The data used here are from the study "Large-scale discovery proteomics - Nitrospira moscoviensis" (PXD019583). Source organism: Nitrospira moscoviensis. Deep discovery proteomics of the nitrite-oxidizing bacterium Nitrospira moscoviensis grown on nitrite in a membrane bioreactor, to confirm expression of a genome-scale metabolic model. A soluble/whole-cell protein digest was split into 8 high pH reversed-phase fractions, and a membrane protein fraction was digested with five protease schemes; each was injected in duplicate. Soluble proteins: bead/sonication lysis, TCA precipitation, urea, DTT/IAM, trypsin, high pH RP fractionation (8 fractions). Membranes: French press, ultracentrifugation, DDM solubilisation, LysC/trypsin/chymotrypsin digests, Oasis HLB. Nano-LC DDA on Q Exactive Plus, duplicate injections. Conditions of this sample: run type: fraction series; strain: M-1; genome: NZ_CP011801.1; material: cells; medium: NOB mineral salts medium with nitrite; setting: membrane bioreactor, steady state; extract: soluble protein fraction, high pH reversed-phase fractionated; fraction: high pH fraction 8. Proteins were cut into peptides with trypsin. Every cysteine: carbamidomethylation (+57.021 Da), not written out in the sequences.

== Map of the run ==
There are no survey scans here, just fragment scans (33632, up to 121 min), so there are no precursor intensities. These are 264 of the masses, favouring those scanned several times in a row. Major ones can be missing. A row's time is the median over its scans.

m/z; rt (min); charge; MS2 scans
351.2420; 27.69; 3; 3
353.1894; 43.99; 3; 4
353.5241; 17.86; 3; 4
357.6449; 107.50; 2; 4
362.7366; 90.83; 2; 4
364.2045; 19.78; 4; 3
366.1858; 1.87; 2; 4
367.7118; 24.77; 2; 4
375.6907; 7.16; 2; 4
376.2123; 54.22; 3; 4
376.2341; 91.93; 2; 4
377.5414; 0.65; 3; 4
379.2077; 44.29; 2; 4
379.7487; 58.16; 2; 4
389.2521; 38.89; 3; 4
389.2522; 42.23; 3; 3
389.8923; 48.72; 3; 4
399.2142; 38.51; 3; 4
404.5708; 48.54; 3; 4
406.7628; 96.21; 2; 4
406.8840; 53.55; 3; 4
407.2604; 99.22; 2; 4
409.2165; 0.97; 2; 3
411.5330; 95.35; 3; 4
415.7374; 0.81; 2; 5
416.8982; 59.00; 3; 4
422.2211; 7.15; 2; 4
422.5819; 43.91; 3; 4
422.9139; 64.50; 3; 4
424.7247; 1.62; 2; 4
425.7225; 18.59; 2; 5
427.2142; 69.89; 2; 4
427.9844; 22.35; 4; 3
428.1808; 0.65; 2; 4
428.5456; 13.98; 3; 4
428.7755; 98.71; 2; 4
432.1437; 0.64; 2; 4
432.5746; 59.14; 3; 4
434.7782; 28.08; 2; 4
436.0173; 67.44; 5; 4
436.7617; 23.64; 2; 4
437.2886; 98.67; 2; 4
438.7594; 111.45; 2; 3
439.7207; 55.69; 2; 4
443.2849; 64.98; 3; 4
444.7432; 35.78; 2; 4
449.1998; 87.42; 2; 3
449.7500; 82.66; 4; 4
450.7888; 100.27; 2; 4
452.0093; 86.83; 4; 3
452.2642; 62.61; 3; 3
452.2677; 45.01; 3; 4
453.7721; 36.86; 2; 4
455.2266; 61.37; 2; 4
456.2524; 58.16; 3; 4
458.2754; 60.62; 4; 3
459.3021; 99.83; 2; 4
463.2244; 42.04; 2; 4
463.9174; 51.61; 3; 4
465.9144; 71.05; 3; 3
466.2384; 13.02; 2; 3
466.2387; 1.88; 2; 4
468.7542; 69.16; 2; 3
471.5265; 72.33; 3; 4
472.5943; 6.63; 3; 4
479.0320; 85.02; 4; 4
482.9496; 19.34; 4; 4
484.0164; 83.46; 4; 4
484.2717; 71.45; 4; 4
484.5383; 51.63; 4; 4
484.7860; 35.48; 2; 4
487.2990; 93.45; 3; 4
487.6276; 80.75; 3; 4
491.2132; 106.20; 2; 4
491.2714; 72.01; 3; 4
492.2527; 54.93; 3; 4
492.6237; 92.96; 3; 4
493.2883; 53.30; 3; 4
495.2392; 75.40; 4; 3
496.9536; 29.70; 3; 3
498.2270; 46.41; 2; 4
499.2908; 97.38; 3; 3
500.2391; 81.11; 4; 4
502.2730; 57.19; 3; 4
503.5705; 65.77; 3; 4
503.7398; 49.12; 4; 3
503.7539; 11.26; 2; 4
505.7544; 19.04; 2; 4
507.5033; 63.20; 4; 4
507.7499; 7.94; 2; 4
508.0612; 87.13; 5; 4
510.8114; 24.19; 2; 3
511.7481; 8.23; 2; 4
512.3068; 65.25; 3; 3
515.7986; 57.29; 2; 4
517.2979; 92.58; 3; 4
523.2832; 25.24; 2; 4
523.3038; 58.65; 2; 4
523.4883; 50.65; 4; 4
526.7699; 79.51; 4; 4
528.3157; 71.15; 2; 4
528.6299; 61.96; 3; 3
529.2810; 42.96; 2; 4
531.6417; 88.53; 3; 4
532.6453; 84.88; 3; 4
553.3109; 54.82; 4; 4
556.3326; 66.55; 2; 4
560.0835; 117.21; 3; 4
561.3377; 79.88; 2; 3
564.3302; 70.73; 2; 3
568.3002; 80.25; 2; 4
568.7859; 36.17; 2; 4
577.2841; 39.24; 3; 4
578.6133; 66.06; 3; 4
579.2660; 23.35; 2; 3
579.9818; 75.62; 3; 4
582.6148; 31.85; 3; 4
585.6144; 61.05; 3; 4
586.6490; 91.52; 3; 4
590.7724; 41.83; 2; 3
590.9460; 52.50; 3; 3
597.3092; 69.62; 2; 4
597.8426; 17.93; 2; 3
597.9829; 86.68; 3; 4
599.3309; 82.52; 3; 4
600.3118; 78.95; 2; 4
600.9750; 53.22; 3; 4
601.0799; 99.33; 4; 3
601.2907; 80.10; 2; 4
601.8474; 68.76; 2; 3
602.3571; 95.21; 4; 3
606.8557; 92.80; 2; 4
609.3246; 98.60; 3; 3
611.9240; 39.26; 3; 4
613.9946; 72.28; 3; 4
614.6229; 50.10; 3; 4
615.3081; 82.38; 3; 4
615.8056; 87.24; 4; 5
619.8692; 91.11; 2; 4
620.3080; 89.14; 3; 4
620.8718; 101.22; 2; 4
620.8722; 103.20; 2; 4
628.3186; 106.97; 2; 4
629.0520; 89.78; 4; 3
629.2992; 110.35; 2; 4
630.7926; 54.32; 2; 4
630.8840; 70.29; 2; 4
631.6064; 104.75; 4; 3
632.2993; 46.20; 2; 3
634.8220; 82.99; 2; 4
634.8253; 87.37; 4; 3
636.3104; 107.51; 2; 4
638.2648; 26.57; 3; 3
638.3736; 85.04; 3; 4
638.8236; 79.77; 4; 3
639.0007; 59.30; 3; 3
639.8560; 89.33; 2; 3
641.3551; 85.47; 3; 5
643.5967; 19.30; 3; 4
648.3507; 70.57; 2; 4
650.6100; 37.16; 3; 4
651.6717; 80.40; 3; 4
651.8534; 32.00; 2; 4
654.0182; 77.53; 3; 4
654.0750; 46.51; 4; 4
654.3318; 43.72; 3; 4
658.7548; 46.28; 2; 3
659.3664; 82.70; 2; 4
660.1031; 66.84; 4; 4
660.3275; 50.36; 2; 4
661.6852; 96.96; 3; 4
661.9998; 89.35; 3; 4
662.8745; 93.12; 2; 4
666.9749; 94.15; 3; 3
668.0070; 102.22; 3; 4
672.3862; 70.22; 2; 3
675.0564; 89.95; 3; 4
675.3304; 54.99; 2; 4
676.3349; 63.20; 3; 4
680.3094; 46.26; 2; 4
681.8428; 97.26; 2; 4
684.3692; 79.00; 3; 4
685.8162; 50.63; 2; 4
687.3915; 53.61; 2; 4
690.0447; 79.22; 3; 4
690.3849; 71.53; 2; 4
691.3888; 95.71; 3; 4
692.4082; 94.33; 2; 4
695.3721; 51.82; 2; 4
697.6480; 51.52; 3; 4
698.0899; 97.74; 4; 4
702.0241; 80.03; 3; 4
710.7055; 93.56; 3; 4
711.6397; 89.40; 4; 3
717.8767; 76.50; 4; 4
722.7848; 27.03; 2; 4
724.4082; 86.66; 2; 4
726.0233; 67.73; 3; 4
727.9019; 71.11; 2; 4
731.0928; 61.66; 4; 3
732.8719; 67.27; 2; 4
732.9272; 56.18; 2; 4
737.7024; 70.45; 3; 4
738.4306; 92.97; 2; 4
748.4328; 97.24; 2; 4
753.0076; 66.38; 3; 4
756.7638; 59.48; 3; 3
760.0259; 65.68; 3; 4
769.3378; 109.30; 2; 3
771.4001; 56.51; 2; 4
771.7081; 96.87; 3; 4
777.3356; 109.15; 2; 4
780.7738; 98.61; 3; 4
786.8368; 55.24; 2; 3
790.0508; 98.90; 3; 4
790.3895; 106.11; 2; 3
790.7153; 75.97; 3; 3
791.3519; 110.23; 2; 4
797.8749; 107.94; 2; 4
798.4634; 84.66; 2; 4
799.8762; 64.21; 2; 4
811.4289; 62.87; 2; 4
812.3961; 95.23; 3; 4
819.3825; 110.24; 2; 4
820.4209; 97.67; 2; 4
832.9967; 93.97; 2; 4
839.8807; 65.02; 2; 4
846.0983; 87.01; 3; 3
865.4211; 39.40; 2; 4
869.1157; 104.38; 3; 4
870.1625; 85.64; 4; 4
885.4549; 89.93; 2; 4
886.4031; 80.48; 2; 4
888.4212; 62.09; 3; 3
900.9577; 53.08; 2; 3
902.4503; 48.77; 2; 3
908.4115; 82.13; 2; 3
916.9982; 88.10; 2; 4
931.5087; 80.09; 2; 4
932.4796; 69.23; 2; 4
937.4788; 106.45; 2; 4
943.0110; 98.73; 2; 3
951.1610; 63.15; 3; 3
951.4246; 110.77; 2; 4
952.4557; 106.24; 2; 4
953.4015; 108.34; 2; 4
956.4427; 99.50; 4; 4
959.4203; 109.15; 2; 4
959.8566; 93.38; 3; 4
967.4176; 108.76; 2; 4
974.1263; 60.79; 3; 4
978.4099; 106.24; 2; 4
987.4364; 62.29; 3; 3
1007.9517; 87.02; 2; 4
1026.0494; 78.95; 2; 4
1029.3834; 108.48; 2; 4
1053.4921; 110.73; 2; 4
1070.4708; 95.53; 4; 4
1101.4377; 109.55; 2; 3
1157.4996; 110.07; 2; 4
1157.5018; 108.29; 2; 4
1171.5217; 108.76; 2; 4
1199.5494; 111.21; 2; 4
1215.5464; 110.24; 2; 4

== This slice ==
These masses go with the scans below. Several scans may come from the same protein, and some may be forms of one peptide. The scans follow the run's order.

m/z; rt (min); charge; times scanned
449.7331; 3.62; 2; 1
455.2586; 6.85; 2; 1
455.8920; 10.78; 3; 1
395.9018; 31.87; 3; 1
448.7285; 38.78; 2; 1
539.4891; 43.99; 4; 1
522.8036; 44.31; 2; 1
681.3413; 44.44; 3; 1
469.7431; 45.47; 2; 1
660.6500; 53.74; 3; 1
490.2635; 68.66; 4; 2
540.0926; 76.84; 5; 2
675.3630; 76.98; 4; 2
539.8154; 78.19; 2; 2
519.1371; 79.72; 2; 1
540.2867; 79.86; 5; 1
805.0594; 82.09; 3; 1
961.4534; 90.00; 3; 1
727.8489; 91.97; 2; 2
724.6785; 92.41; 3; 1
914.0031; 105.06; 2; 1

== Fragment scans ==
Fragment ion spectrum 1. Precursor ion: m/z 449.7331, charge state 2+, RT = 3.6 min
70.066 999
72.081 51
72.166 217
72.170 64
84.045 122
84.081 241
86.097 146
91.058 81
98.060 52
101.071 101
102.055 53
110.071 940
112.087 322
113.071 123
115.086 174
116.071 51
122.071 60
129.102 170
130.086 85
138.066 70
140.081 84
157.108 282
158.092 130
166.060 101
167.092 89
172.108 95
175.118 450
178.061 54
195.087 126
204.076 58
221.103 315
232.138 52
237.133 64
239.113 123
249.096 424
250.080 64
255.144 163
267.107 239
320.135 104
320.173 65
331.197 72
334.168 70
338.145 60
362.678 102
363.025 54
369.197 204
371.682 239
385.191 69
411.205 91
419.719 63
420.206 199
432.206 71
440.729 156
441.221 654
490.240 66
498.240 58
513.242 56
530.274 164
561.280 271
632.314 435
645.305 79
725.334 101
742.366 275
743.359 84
Peptide: RPFEHGR (99%)
From: Sulfurtransferase (NITMOv2_3597, A0A0K2GGM9)
Peaks accounted for:
70.066,Imm-P
84.045,Imm-E-H2O
102.055,Imm-E
110.071,Imm-H
112.087,Imm-R-NH3
157.108,y1-H2O+
158.092,y1-NH3+
167.092,HG-CO internal
175.118,y1+
195.087,HG internal
232.138,y2+
237.133,b2-NH3+
239.113,EH-CO internal
249.096,EH-H2O internal
267.107,EH internal
334.168,b5++
362.678,b6++
369.197,y3+
371.682,y6++
440.729,p-H2O++
441.221,p-NH3++
498.240,y4+
513.242,b4-NH3+
530.274,b4+
645.305,y5+
725.334,y6-NH3+
742.366,y6+

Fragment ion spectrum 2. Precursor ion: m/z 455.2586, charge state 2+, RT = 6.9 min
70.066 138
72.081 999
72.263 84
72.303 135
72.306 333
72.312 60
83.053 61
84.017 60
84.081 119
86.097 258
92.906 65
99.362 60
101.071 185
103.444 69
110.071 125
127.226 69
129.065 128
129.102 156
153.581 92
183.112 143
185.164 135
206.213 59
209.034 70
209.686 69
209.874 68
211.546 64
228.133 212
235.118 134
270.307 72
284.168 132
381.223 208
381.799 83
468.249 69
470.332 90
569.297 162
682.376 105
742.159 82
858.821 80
Peptide: GAVITSPHK (99%)
From: Uncharacterized protein (NITMOv2_4842, A0A0K2GJS9)
Peaks accounted for:
70.066,Imm-P
72.081,Imm-V
84.081,Imm-K-NH3
86.097,Imm-L/I
101.071,a2+
110.071,Imm-H
129.065,b2+
129.102,y1-H2O+
228.133,b3+
235.118,PH internal
284.168,y2+
381.223,y3+
468.249,y4+
569.297,y5+
682.376,y6+

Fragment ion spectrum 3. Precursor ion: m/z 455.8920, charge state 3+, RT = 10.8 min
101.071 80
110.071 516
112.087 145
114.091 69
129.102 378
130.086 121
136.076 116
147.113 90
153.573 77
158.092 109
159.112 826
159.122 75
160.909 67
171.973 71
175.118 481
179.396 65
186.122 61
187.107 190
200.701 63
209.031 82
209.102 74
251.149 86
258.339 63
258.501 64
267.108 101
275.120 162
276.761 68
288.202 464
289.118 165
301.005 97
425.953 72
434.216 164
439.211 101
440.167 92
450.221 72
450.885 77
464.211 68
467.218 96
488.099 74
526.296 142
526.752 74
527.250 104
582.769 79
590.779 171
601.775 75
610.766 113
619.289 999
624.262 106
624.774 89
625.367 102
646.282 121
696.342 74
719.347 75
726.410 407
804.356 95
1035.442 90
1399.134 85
Peptide: KGQSYRPDCVR (99%)
From: Uncharacterized protein (NITMOv2_4842, A0A0K2GJS9)
Peaks accounted for:
101.071,Imm-Q
112.087,Imm-R-NH3
136.076,Imm-Y
158.092,y1-NH3+
175.118,y1+
186.122,b2+
209.102,y3-NH3++
434.216,y3+
450.221,p-NH3+++
526.752,y8++
590.779,y9++
619.289,y10++

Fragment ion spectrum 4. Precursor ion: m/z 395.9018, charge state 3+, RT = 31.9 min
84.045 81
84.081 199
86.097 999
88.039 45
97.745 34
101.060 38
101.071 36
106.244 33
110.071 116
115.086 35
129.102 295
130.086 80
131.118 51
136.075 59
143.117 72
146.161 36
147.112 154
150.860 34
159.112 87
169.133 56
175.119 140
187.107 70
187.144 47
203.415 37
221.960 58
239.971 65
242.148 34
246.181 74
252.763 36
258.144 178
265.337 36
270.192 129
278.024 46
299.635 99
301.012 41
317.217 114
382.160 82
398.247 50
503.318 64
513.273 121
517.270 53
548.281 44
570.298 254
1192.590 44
Peptide: RLQDGISVAVK (99%)
From: Uncharacterized protein (NITMOv2_4842, A0A0K2GJS9)
Peaks accounted for:
84.045,Imm-Q-NH3
84.081,Imm-K-NH3
86.097,Imm-L/I
88.039,Imm-D
101.071,Imm-Q
129.102,y1-H2O+
130.086,y1-NH3+
147.112,y1+
159.112,y3++
187.107,SV internal
242.148,LQ internal
246.181,y2+
258.144,GIS internal
270.192,b2+
317.217,y3+
398.247,b3+
503.318,y5+
513.273,b4+
570.298,b5+

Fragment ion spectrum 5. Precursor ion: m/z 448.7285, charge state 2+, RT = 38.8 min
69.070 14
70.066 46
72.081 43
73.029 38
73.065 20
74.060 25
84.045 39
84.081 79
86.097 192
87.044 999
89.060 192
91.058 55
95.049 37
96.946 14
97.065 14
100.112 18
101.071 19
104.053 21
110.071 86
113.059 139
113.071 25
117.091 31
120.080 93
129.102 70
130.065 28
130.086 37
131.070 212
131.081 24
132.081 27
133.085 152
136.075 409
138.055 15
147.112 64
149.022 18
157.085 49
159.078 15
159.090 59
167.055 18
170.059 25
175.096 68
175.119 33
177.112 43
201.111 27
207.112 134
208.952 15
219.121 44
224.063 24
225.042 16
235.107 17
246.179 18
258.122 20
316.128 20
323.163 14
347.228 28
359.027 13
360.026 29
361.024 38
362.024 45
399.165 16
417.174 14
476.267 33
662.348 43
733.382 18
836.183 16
Peptide: YAWETVK (99%)
From: Uncharacterized protein (NITMOv2_4842, A0A0K2GJS9)
Peaks accounted for:
72.081,Imm-V
74.060,Imm-T
84.045,Imm-E-H2O
84.081,Imm-K-NH3
129.102,y1-H2O+
130.086,y1-NH3+
136.075,Imm-Y
147.112,y1+
159.090,Imm-W
207.112,a2+
235.107,b2+
246.179,y2+
323.163,y5-NH3++
347.228,y3+
399.165,WET-H2O internal
417.174,WET internal
476.267,y4+
662.348,y5+
733.382,y6+

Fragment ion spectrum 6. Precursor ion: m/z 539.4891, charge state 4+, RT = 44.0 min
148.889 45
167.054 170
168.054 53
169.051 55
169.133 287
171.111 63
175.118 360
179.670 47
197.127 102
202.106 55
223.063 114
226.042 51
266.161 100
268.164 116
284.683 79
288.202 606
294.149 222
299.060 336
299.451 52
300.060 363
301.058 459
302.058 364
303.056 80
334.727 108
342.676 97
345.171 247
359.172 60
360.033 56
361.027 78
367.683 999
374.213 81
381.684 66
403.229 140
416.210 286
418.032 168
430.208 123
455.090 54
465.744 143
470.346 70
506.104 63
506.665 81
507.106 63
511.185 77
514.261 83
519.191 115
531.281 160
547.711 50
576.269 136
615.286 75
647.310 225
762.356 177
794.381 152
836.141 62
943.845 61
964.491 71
Peptide: none found

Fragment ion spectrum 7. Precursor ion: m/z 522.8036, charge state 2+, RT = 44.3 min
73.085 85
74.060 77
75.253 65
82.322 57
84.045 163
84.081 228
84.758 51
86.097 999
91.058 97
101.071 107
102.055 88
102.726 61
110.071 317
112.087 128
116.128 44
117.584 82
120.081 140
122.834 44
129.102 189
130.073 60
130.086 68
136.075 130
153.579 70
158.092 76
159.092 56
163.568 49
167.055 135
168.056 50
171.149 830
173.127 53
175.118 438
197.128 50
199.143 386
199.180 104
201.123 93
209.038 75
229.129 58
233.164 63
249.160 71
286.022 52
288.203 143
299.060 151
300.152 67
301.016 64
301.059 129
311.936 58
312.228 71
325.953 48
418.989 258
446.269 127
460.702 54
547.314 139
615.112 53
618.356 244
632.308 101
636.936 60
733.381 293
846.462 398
Peptide: VVLDATASLR (99%)
From: Uncharacterized protein (NITMOv2_4842, A0A0K2GJS9)
Peaks accounted for:
74.060,Imm-T
86.097,Imm-L/I
112.087,Imm-R-NH3
158.092,y1-NH3+
171.149,a2+
173.127,SL-CO internal
175.118,y1+
199.143,b2+
201.123,SL internal
288.203,y2+
300.152,LDA internal
312.228,b3+
446.269,y4+
547.314,y5+
618.356,y6+
733.381,y7+
846.462,y8+

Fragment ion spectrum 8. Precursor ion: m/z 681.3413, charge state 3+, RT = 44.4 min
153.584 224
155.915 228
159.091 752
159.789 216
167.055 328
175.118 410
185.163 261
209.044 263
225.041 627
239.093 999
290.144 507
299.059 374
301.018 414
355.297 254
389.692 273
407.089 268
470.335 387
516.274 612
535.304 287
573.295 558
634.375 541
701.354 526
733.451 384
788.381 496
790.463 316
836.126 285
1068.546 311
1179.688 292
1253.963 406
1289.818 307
Peptide: RHAVAVVGYDWSGAGPGTNK (90%)
From: Uncharacterized protein (NITMOv2_4842, A0A0K2GJS9)
Peaks accounted for:
159.091,Imm-W
516.274,y5+
535.304,b5+
573.295,y6+
634.375,b6+
701.354,y8+
733.451,b7+
788.381,y9+
790.463,b8+
1068.546,b10+

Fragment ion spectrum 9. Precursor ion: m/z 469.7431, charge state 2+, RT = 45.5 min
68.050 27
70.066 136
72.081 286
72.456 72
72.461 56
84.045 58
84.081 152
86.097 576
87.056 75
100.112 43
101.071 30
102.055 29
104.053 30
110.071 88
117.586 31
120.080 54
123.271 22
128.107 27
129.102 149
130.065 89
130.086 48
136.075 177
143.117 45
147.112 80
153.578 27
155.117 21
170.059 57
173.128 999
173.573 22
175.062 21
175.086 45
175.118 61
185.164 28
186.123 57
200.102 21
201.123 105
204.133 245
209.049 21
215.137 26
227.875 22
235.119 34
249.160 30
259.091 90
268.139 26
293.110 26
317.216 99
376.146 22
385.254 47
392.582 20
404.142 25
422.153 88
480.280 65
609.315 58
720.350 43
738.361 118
Peptide: SLEEYLGK (99%)
From: Sulfurtransferase (NITMOv2_3597, A0A0K2GGM9)
Peaks accounted for:
84.045,Imm-E-H2O
84.081,Imm-K-NH3
86.097,Imm-L/I
102.055,Imm-E
129.102,y1-H2O+
130.086,y1-NH3+
136.075,Imm-Y
147.112,y1+
173.128,a2+
186.123,y2-H2O+
201.123,b2+
204.133,y2+
259.091,EE internal
293.110,EY internal
317.216,y3+
404.142,EEY-H2O internal
422.153,EEY internal
480.280,y4+
720.350,y6-H2O+
738.361,y6+

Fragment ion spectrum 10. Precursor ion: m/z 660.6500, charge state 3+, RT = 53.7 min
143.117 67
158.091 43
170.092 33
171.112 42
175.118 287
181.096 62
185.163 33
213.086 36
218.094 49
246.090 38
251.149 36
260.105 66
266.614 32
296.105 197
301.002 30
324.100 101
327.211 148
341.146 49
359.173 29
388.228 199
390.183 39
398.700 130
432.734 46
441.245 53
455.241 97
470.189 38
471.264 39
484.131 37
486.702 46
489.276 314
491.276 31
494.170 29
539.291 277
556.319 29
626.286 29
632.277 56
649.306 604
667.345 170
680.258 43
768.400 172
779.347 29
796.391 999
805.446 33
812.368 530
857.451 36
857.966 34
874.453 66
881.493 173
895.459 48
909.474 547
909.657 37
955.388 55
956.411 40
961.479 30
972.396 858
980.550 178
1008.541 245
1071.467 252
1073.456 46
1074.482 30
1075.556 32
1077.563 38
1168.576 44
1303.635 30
Peptide: GIRPDQELVCYCTGGVR (99%)
From: Sulfurtransferase (NITMOv2_3597, A0A0K2GGM9)
Peaks accounted for:
143.117,a2+
158.091,y1-NH3+
171.112,b2+
175.118,y1+
213.086,PD internal
260.105,VC internal
296.105,CY-CO internal
324.100,CY internal
327.211,b3+
341.146,PDQ internal
388.228,y4+
390.183,b7-NH3++
398.700,b7++
455.241,b8++
470.189,PDQE internal
471.264,y5-H2O+
484.131,CYC internal
486.702,y8++
489.276,y5+
539.291,b5+
632.277,y6-NH3+
649.306,y6+
667.345,b6+
768.400,a7+
796.391,b7+
812.368,y7+
909.474,b8+
972.396,y8+
980.550,a9+
1008.541,b9+
1071.467,y9+
1168.576,b10+

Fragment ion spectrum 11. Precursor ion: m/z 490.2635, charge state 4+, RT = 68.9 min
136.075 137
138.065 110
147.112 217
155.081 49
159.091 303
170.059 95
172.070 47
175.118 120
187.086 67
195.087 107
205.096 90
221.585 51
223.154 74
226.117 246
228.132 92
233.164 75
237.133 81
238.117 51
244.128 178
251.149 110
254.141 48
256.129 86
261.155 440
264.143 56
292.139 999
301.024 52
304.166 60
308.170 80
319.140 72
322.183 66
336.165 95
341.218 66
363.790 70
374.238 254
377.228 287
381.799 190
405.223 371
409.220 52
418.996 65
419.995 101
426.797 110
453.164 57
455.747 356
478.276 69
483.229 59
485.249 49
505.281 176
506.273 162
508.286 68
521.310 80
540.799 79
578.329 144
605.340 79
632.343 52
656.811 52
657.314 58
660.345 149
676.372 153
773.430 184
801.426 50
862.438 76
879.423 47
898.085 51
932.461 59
Peptide: PGHIPSAIHVAWNGFLNK (99%)
From: Sulfurtransferase (NITMOv2_3597, A0A0K2GGM9)
Peaks accounted for:
147.112,y1+
155.081,b2+
159.091,Imm-W
172.070,NG internal
195.087,GH internal
205.096,GF internal
223.154,HI-CO internal
228.132,LN internal
237.133,HV internal
238.117,PSA-H2O internal
244.128,y2-NH3+
251.149,HI internal
256.129,PSA internal
261.155,y2+
264.143,a3+
292.139,b3+
304.166,b9+++
308.170,GHI internal
319.140,NGF internal
322.183,AIH internal
374.238,y3+
377.228,a4+
405.223,b4+
409.220,SAIH internal
455.747,b9++
505.281,b10++
506.273,PSAIH internal
521.310,y4+
540.799,b11++
578.329,y5+
605.340,PSAIHV internal
660.345,b7+
773.430,b8+
932.461,y8-NH3+

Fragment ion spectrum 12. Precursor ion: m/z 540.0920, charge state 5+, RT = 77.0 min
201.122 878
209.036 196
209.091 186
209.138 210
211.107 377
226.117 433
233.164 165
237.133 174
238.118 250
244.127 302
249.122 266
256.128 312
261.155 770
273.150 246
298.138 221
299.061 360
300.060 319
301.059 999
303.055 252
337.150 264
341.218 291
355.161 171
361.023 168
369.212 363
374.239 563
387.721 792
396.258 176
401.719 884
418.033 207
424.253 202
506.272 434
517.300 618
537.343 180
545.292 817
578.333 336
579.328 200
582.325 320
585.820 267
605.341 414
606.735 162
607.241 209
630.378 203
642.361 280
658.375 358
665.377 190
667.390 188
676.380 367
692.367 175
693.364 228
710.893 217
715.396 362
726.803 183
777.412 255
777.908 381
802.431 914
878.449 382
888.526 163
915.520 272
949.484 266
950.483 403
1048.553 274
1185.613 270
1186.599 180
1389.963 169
Relative to scan 11, the neutral mass is about 738.40 Da heavier. The peaks in common include that scan's y2+, y3+ and y5+.
Peptide: EVSGIPRPGHIPSAIHVAWNGFLNK (90%)
From: Sulfurtransferase (NITMOv2_3597, A0A0K2GGM9)
Peaks accounted for:
201.122,a2+
211.107,b2-H2O+
238.118,PSA-H2O internal
244.127,y2-NH3+
256.128,PSA internal
261.155,y2+
298.138,b3-H2O+
355.161,b4-H2O+
369.212,IPSA internal
374.239,y3+
506.272,PSAIH internal
545.292,PRPGH internal
578.333,y5+
605.341,PSAIHV internal
658.375,PRPGHI internal
692.367,y6+
777.412,y14++
777.908,y14++ iso1
878.449,y7+
949.484,y8+
1048.553,y9+
1185.613,y10+

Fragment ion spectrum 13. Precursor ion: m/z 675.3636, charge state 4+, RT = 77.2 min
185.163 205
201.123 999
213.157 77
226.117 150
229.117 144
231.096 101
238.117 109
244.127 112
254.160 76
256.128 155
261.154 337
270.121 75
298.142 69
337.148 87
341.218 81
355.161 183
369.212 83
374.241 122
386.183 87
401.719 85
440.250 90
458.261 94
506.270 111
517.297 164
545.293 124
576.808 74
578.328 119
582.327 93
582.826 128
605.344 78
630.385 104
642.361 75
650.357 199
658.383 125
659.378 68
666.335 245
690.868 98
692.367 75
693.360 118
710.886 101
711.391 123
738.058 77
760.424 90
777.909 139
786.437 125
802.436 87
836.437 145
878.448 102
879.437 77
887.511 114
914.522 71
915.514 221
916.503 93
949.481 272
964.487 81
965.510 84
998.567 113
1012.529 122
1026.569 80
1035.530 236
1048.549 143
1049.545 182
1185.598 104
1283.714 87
Peptide: EVSGIPRPGHIPSAIHVAWNGFLNK via the M+2 peak (90%)
From: Sulfurtransferase (NITMOv2_3597, A0A0K2GGM9)
Peaks accounted for:
201.123,a2+
229.117,b2+
238.117,PSA-H2O internal
244.127,y2-NH3+
256.128,PSA internal
261.154,y2+
355.161,b4-H2O+
369.212,IPSA internal
374.241,y3+
506.270,PSAIH internal
545.293,PRPGH internal
578.328,y5+
690.868,b14-H2O++
692.367,y6+
878.448,y7+
949.481,y8+
1012.529,b10-H2O+
1048.549,y9+
1049.545,y9+ iso1
1185.598,y10+

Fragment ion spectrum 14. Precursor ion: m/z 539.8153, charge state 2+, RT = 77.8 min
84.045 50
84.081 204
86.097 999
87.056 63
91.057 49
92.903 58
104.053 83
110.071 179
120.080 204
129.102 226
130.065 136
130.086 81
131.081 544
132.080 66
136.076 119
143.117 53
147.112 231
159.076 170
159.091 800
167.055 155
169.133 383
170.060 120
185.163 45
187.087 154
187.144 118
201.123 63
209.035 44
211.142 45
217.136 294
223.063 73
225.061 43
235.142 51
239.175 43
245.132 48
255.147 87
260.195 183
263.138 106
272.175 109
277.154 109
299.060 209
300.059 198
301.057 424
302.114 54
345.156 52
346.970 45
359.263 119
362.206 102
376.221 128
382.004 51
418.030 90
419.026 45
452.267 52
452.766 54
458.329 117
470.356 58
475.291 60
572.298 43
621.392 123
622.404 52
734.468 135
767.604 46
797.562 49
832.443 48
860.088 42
Peptide: SAWLYVVLK (99%)
From: Sulfurtransferase (NITMOv2_3597, A0A0K2GGM9)
Peaks accounted for:
84.081,Imm-K-NH3
86.097,Imm-L/I
129.102,y1-H2O+
130.086,y1-NH3+
131.081,a2+
136.076,Imm-Y
147.112,y1+
159.076,b2+
159.091,Imm-W
235.142,YV-CO internal
260.195,y2+
263.138,YV internal
277.154,LY internal
345.156,b3+
359.263,y3+
362.206,YVV internal
376.221,LYV internal
452.267,y7-NH3++
452.766,y7-NH3++ iso1
458.329,y4+
475.291,LYVV internal
621.392,y5+
734.468,y6+

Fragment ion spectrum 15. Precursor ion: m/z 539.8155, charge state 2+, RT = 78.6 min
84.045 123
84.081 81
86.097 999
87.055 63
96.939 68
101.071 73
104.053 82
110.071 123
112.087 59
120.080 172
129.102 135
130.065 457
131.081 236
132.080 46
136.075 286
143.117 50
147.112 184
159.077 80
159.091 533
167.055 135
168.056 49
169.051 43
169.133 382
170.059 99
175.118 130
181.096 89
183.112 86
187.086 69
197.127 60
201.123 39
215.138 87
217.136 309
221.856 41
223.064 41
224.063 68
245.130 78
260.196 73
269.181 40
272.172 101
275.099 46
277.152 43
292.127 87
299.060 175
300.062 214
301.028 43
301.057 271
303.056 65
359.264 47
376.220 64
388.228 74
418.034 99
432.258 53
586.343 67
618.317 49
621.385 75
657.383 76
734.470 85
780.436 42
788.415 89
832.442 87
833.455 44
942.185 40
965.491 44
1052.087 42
Same precursor as scan 14. Recurring here: that scan's b2+, y1+, y2+, y3+, y5+ and y6+.
Peptide: SAWLYVVLK (99%)
From: Sulfurtransferase (NITMOv2_3597, A0A0K2GGM9)
Peaks accounted for:
84.081,Imm-K-NH3
86.097,Imm-L/I
129.102,y1-H2O+
131.081,a2+
136.075,Imm-Y
147.112,y1+
159.077,b2+
159.091,Imm-W
260.196,y2+
359.264,y3+
376.220,LYV internal
621.385,y5+
734.470,y6+

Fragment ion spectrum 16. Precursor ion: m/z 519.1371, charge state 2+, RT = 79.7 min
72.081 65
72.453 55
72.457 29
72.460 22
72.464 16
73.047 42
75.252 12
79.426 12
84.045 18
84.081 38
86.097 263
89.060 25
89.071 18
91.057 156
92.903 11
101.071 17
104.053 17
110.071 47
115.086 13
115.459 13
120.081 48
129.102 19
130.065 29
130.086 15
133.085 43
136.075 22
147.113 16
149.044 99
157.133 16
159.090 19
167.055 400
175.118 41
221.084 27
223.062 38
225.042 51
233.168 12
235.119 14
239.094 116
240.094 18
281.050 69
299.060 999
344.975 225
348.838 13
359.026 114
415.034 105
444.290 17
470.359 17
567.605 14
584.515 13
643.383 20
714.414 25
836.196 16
Peptide: no peptide assigned

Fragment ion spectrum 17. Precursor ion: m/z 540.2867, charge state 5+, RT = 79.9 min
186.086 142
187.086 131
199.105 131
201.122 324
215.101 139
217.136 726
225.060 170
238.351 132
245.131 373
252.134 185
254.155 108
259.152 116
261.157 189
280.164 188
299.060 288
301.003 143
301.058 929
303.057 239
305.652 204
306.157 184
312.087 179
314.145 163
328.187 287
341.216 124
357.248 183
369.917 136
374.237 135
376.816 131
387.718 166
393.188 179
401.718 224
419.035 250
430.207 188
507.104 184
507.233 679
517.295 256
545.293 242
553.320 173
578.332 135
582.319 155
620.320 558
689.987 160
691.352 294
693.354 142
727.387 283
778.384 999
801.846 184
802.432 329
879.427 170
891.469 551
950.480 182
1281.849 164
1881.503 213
Compared with scan 12, the neutral mass is about 0.97 Da heavier. The peaks in common include that scan's y2+, y3+ and y5+. Moved by the same mass: scan 12's y6+ to 693.354, y7+ to 879.427, y8+ to 950.480.
Peptide: EVSGIPRPGHIPSAIHVAWN[Deamidated]GFLNK (90%)
From: Sulfurtransferase (NITMOv2_3597, A0A0K2GGM9)
Peaks accounted for:
201.122,a2+
261.157,y2+
374.237,y3+
578.332,y5+
691.352,b14-NH3++
693.354,y6+
879.427,y7+
950.480,y8+

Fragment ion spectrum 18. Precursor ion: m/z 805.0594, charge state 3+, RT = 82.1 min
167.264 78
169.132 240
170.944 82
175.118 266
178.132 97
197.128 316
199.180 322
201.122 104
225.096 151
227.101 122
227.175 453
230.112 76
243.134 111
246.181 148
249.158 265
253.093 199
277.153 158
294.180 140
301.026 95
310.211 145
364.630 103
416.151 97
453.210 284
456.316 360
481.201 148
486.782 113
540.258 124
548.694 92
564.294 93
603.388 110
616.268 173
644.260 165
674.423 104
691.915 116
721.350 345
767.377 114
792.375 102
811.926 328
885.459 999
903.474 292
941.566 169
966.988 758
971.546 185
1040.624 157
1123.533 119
Peptide: LDDHYFGYMVLRPTGMATIGR (90%)
From: Uncharacterized protein (NITMOv2_4842, A0A0K2GJS9)
Peaks accounted for:
175.118,y1+
201.122,a2+
416.151,DHY internal
453.210,a4+
481.201,b4+
616.268,a5+
644.260,b5+
811.926,y15++
885.459,y16++
903.474,y9+
966.988,y17++

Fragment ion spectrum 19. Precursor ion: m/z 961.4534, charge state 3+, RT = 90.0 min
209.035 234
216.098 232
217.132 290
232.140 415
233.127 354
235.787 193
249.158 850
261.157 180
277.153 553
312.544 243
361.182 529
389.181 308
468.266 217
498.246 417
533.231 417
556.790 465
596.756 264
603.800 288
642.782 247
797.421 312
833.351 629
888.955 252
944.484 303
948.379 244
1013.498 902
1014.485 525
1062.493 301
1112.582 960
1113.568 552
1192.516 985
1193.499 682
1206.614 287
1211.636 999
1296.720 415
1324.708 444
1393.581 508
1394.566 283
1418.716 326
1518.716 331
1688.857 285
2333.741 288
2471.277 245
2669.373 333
Peptide: RLGINQDSEVVIYSNPFDNWGDEGR via the M+2 peak (99%)
From: Sulfurtransferase (NITMOv2_3597, A0A0K2GGM9)
Peaks accounted for:
232.140,y2+
249.158,IY-CO internal
277.153,IY internal
361.182,y3+
498.246,b9-H2O++
533.231,y5+
556.790,b10++
596.756,y10++
797.421,b7+
833.351,y7+
948.379,y8+
1013.498,b9+
1211.636,b11+
1296.720,a12+
1324.708,b12+
1393.581,y12+
1688.857,b15+

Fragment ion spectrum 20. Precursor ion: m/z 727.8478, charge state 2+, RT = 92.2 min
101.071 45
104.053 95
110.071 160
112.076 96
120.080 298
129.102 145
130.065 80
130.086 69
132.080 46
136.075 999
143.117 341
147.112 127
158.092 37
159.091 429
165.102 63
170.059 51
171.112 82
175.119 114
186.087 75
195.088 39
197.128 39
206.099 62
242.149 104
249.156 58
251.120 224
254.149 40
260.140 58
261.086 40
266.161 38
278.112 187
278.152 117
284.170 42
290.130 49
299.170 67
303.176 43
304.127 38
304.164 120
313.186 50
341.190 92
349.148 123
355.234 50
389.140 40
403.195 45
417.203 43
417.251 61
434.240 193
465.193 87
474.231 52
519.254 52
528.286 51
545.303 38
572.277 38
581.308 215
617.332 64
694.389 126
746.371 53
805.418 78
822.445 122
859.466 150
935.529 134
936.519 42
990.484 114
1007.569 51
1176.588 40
Peptide: MFWMLEYLGHK (99%)
From: Sulfurtransferase (NITMOv2_3597, A0A0K2GGM9)
Peaks accounted for:
104.053,Imm-M
110.071,Imm-H
120.080,Imm-F
129.102,y1-H2O+
130.086,y1-NH3+
136.075,Imm-Y
143.117,LG-CO internal
147.112,y1+
159.091,Imm-W
171.112,LG internal
195.088,GH internal
251.120,a2+
266.161,y2-H2O+
284.170,y2+
341.190,y3+
465.193,b3+
617.332,y5+
746.371,y6+
859.466,y7+
990.484,y8+
1176.588,y9+

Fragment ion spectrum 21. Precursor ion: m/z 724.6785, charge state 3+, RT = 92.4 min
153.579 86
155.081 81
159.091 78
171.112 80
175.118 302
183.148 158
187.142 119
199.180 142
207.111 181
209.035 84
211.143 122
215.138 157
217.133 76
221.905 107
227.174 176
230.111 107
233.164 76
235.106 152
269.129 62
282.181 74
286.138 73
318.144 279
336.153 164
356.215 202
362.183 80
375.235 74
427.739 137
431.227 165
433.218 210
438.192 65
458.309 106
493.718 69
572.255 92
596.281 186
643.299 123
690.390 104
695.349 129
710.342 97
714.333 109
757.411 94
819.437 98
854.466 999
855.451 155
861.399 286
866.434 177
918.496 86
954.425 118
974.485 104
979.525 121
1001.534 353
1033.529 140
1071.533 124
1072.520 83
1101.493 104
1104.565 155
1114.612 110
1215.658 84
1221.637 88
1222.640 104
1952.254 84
Peptide: [Gln->pyro-Glu]-QLHAYVDSGFPLFAAMHER (99%)
From: Uncharacterized protein (NITMOv2_4842, A0A0K2GJS9)
Peaks accounted for:
175.118,y1+
207.111,b2-H2O+
362.183,b3+
433.218,b4+
572.255,y4+
596.281,b5+
643.299,y5+
695.349,b6+
714.333,y6+
861.399,y7+
954.425,b9+
974.485,y8+
1071.533,y9+
1101.493,b10+
Apparently also in the isolation window: SFTIFPPSDLLGR, charge 2, m/z 725.39; its peaks: b2+ 235.106, b3+ 336.153, y4+ 458.309, y8+ 854.466, y9+ 1001.534

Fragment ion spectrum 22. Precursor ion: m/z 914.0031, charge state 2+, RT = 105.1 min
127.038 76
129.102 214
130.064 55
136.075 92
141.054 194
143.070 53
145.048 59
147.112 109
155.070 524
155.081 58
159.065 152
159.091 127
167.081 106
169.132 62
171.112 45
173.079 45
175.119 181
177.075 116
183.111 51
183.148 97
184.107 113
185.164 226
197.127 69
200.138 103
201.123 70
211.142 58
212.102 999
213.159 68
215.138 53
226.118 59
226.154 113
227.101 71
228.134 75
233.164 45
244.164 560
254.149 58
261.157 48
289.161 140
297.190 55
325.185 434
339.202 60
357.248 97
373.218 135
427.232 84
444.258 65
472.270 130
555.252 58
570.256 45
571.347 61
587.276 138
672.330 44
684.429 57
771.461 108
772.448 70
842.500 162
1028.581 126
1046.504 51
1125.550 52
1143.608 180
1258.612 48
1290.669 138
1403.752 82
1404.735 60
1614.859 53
Peptide: LVPNLFDWASLVDLPK (99%)
From: Uncharacterized protein (NITMOv2_4842, A0A0K2GJS9)
Peaks accounted for:
129.102,y1-H2O+
147.112,y1+
159.091,Imm-W
185.164,a2+
213.159,b2+
226.154,y2-H2O+
244.164,y2+
325.185,PNL internal
357.248,y3+
472.270,y4+
571.347,y5+
684.429,y6+
771.461,y7+
842.500,y8+
1028.581,y9+
1125.550,b10-H2O+
1143.608,y10+
1290.669,y11+
1403.752,y12+
1614.859,y14+

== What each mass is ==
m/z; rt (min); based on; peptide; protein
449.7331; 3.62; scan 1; RPFEHGR; Sulfurtransferase (A0A0K2GGM9)
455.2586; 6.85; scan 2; GAVITSPHK; Uncharacterized protein (A0A0K2GJS9)
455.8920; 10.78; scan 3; KGQSYRPDCVR; Uncharacterized protein (A0A0K2GJS9)
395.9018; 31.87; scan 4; RLQDGISVAVK; Uncharacterized protein (A0A0K2GJS9)
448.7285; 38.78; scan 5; YAWETVK; Uncharacterized protein (A0A0K2GJS9)
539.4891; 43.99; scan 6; unknown; -
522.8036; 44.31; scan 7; VVLDATASLR; Uncharacterized protein (A0A0K2GJS9)
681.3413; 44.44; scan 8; RHAVAVVGYDWSGAGPGTNK; Uncharacterized protein (A0A0K2GJS9)
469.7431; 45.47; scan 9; SLEEYLGK; Sulfurtransferase (A0A0K2GGM9)
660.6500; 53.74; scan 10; GIRPDQELVCYCTGGVR; Sulfurtransferase (A0A0K2GGM9)
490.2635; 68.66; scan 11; PGHIPSAIHVAWNGFLNK; Sulfurtransferase (A0A0K2GGM9)
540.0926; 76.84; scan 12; EVSGIPRPGHIPSAIHVAWNGFLNK; Sulfurtransferase (A0A0K2GGM9)
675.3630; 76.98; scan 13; EVSGIPRPGHIPSAIHVAWNGFLNK via the M+2 peak; Sulfurtransferase (A0A0K2GGM9)
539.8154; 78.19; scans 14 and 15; SAWLYVVLK; Sulfurtransferase (A0A0K2GGM9)
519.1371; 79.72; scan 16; unknown; -
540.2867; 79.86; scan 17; EVSGIPRPGHIPSAIHVAWN[Deamidated]GFLNK; Sulfurtransferase (A0A0K2GGM9)
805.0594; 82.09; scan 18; LDDHYFGYMVLRPTGMATIGR; Uncharacterized protein (A0A0K2GJS9)
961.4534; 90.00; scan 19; RLGINQDSEVVIYSNPFDNWGDEGR via the M+2 peak; Sulfurtransferase (A0A0K2GGM9)
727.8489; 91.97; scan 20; MFWMLEYLGHK; Sulfurtransferase (A0A0K2GGM9)
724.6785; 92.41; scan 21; [Gln->pyro-Glu]-QLHAYVDSGFPLFAAMHER; Uncharacterized protein (A0A0K2GJS9)
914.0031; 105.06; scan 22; LVPNLFDWASLVDLPK; Uncharacterized protein (A0A0K2GJS9)

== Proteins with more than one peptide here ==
- Scans 1, 9, 10, 11, 12, 13, 14, 15, 17, 19 and 20: 8 peptides of Sulfurtransferase (NITMOv2_3597, A0A0K2GGM9). These scans cover residues 73-108, 125-131, 172-204 and 222-247 of its 292 residues.
- Scans 2, 3, 4, 5, 7, 8, 18, 21 and 22: 9 peptides of Uncharacterized protein (NITMOv2_4842, A0A0K2GJS9). These scans cover residues 33-43, 67-77, 101-121, 134-142, 244-282, 286-292, 347-362 and 426-435 of its 490 residues.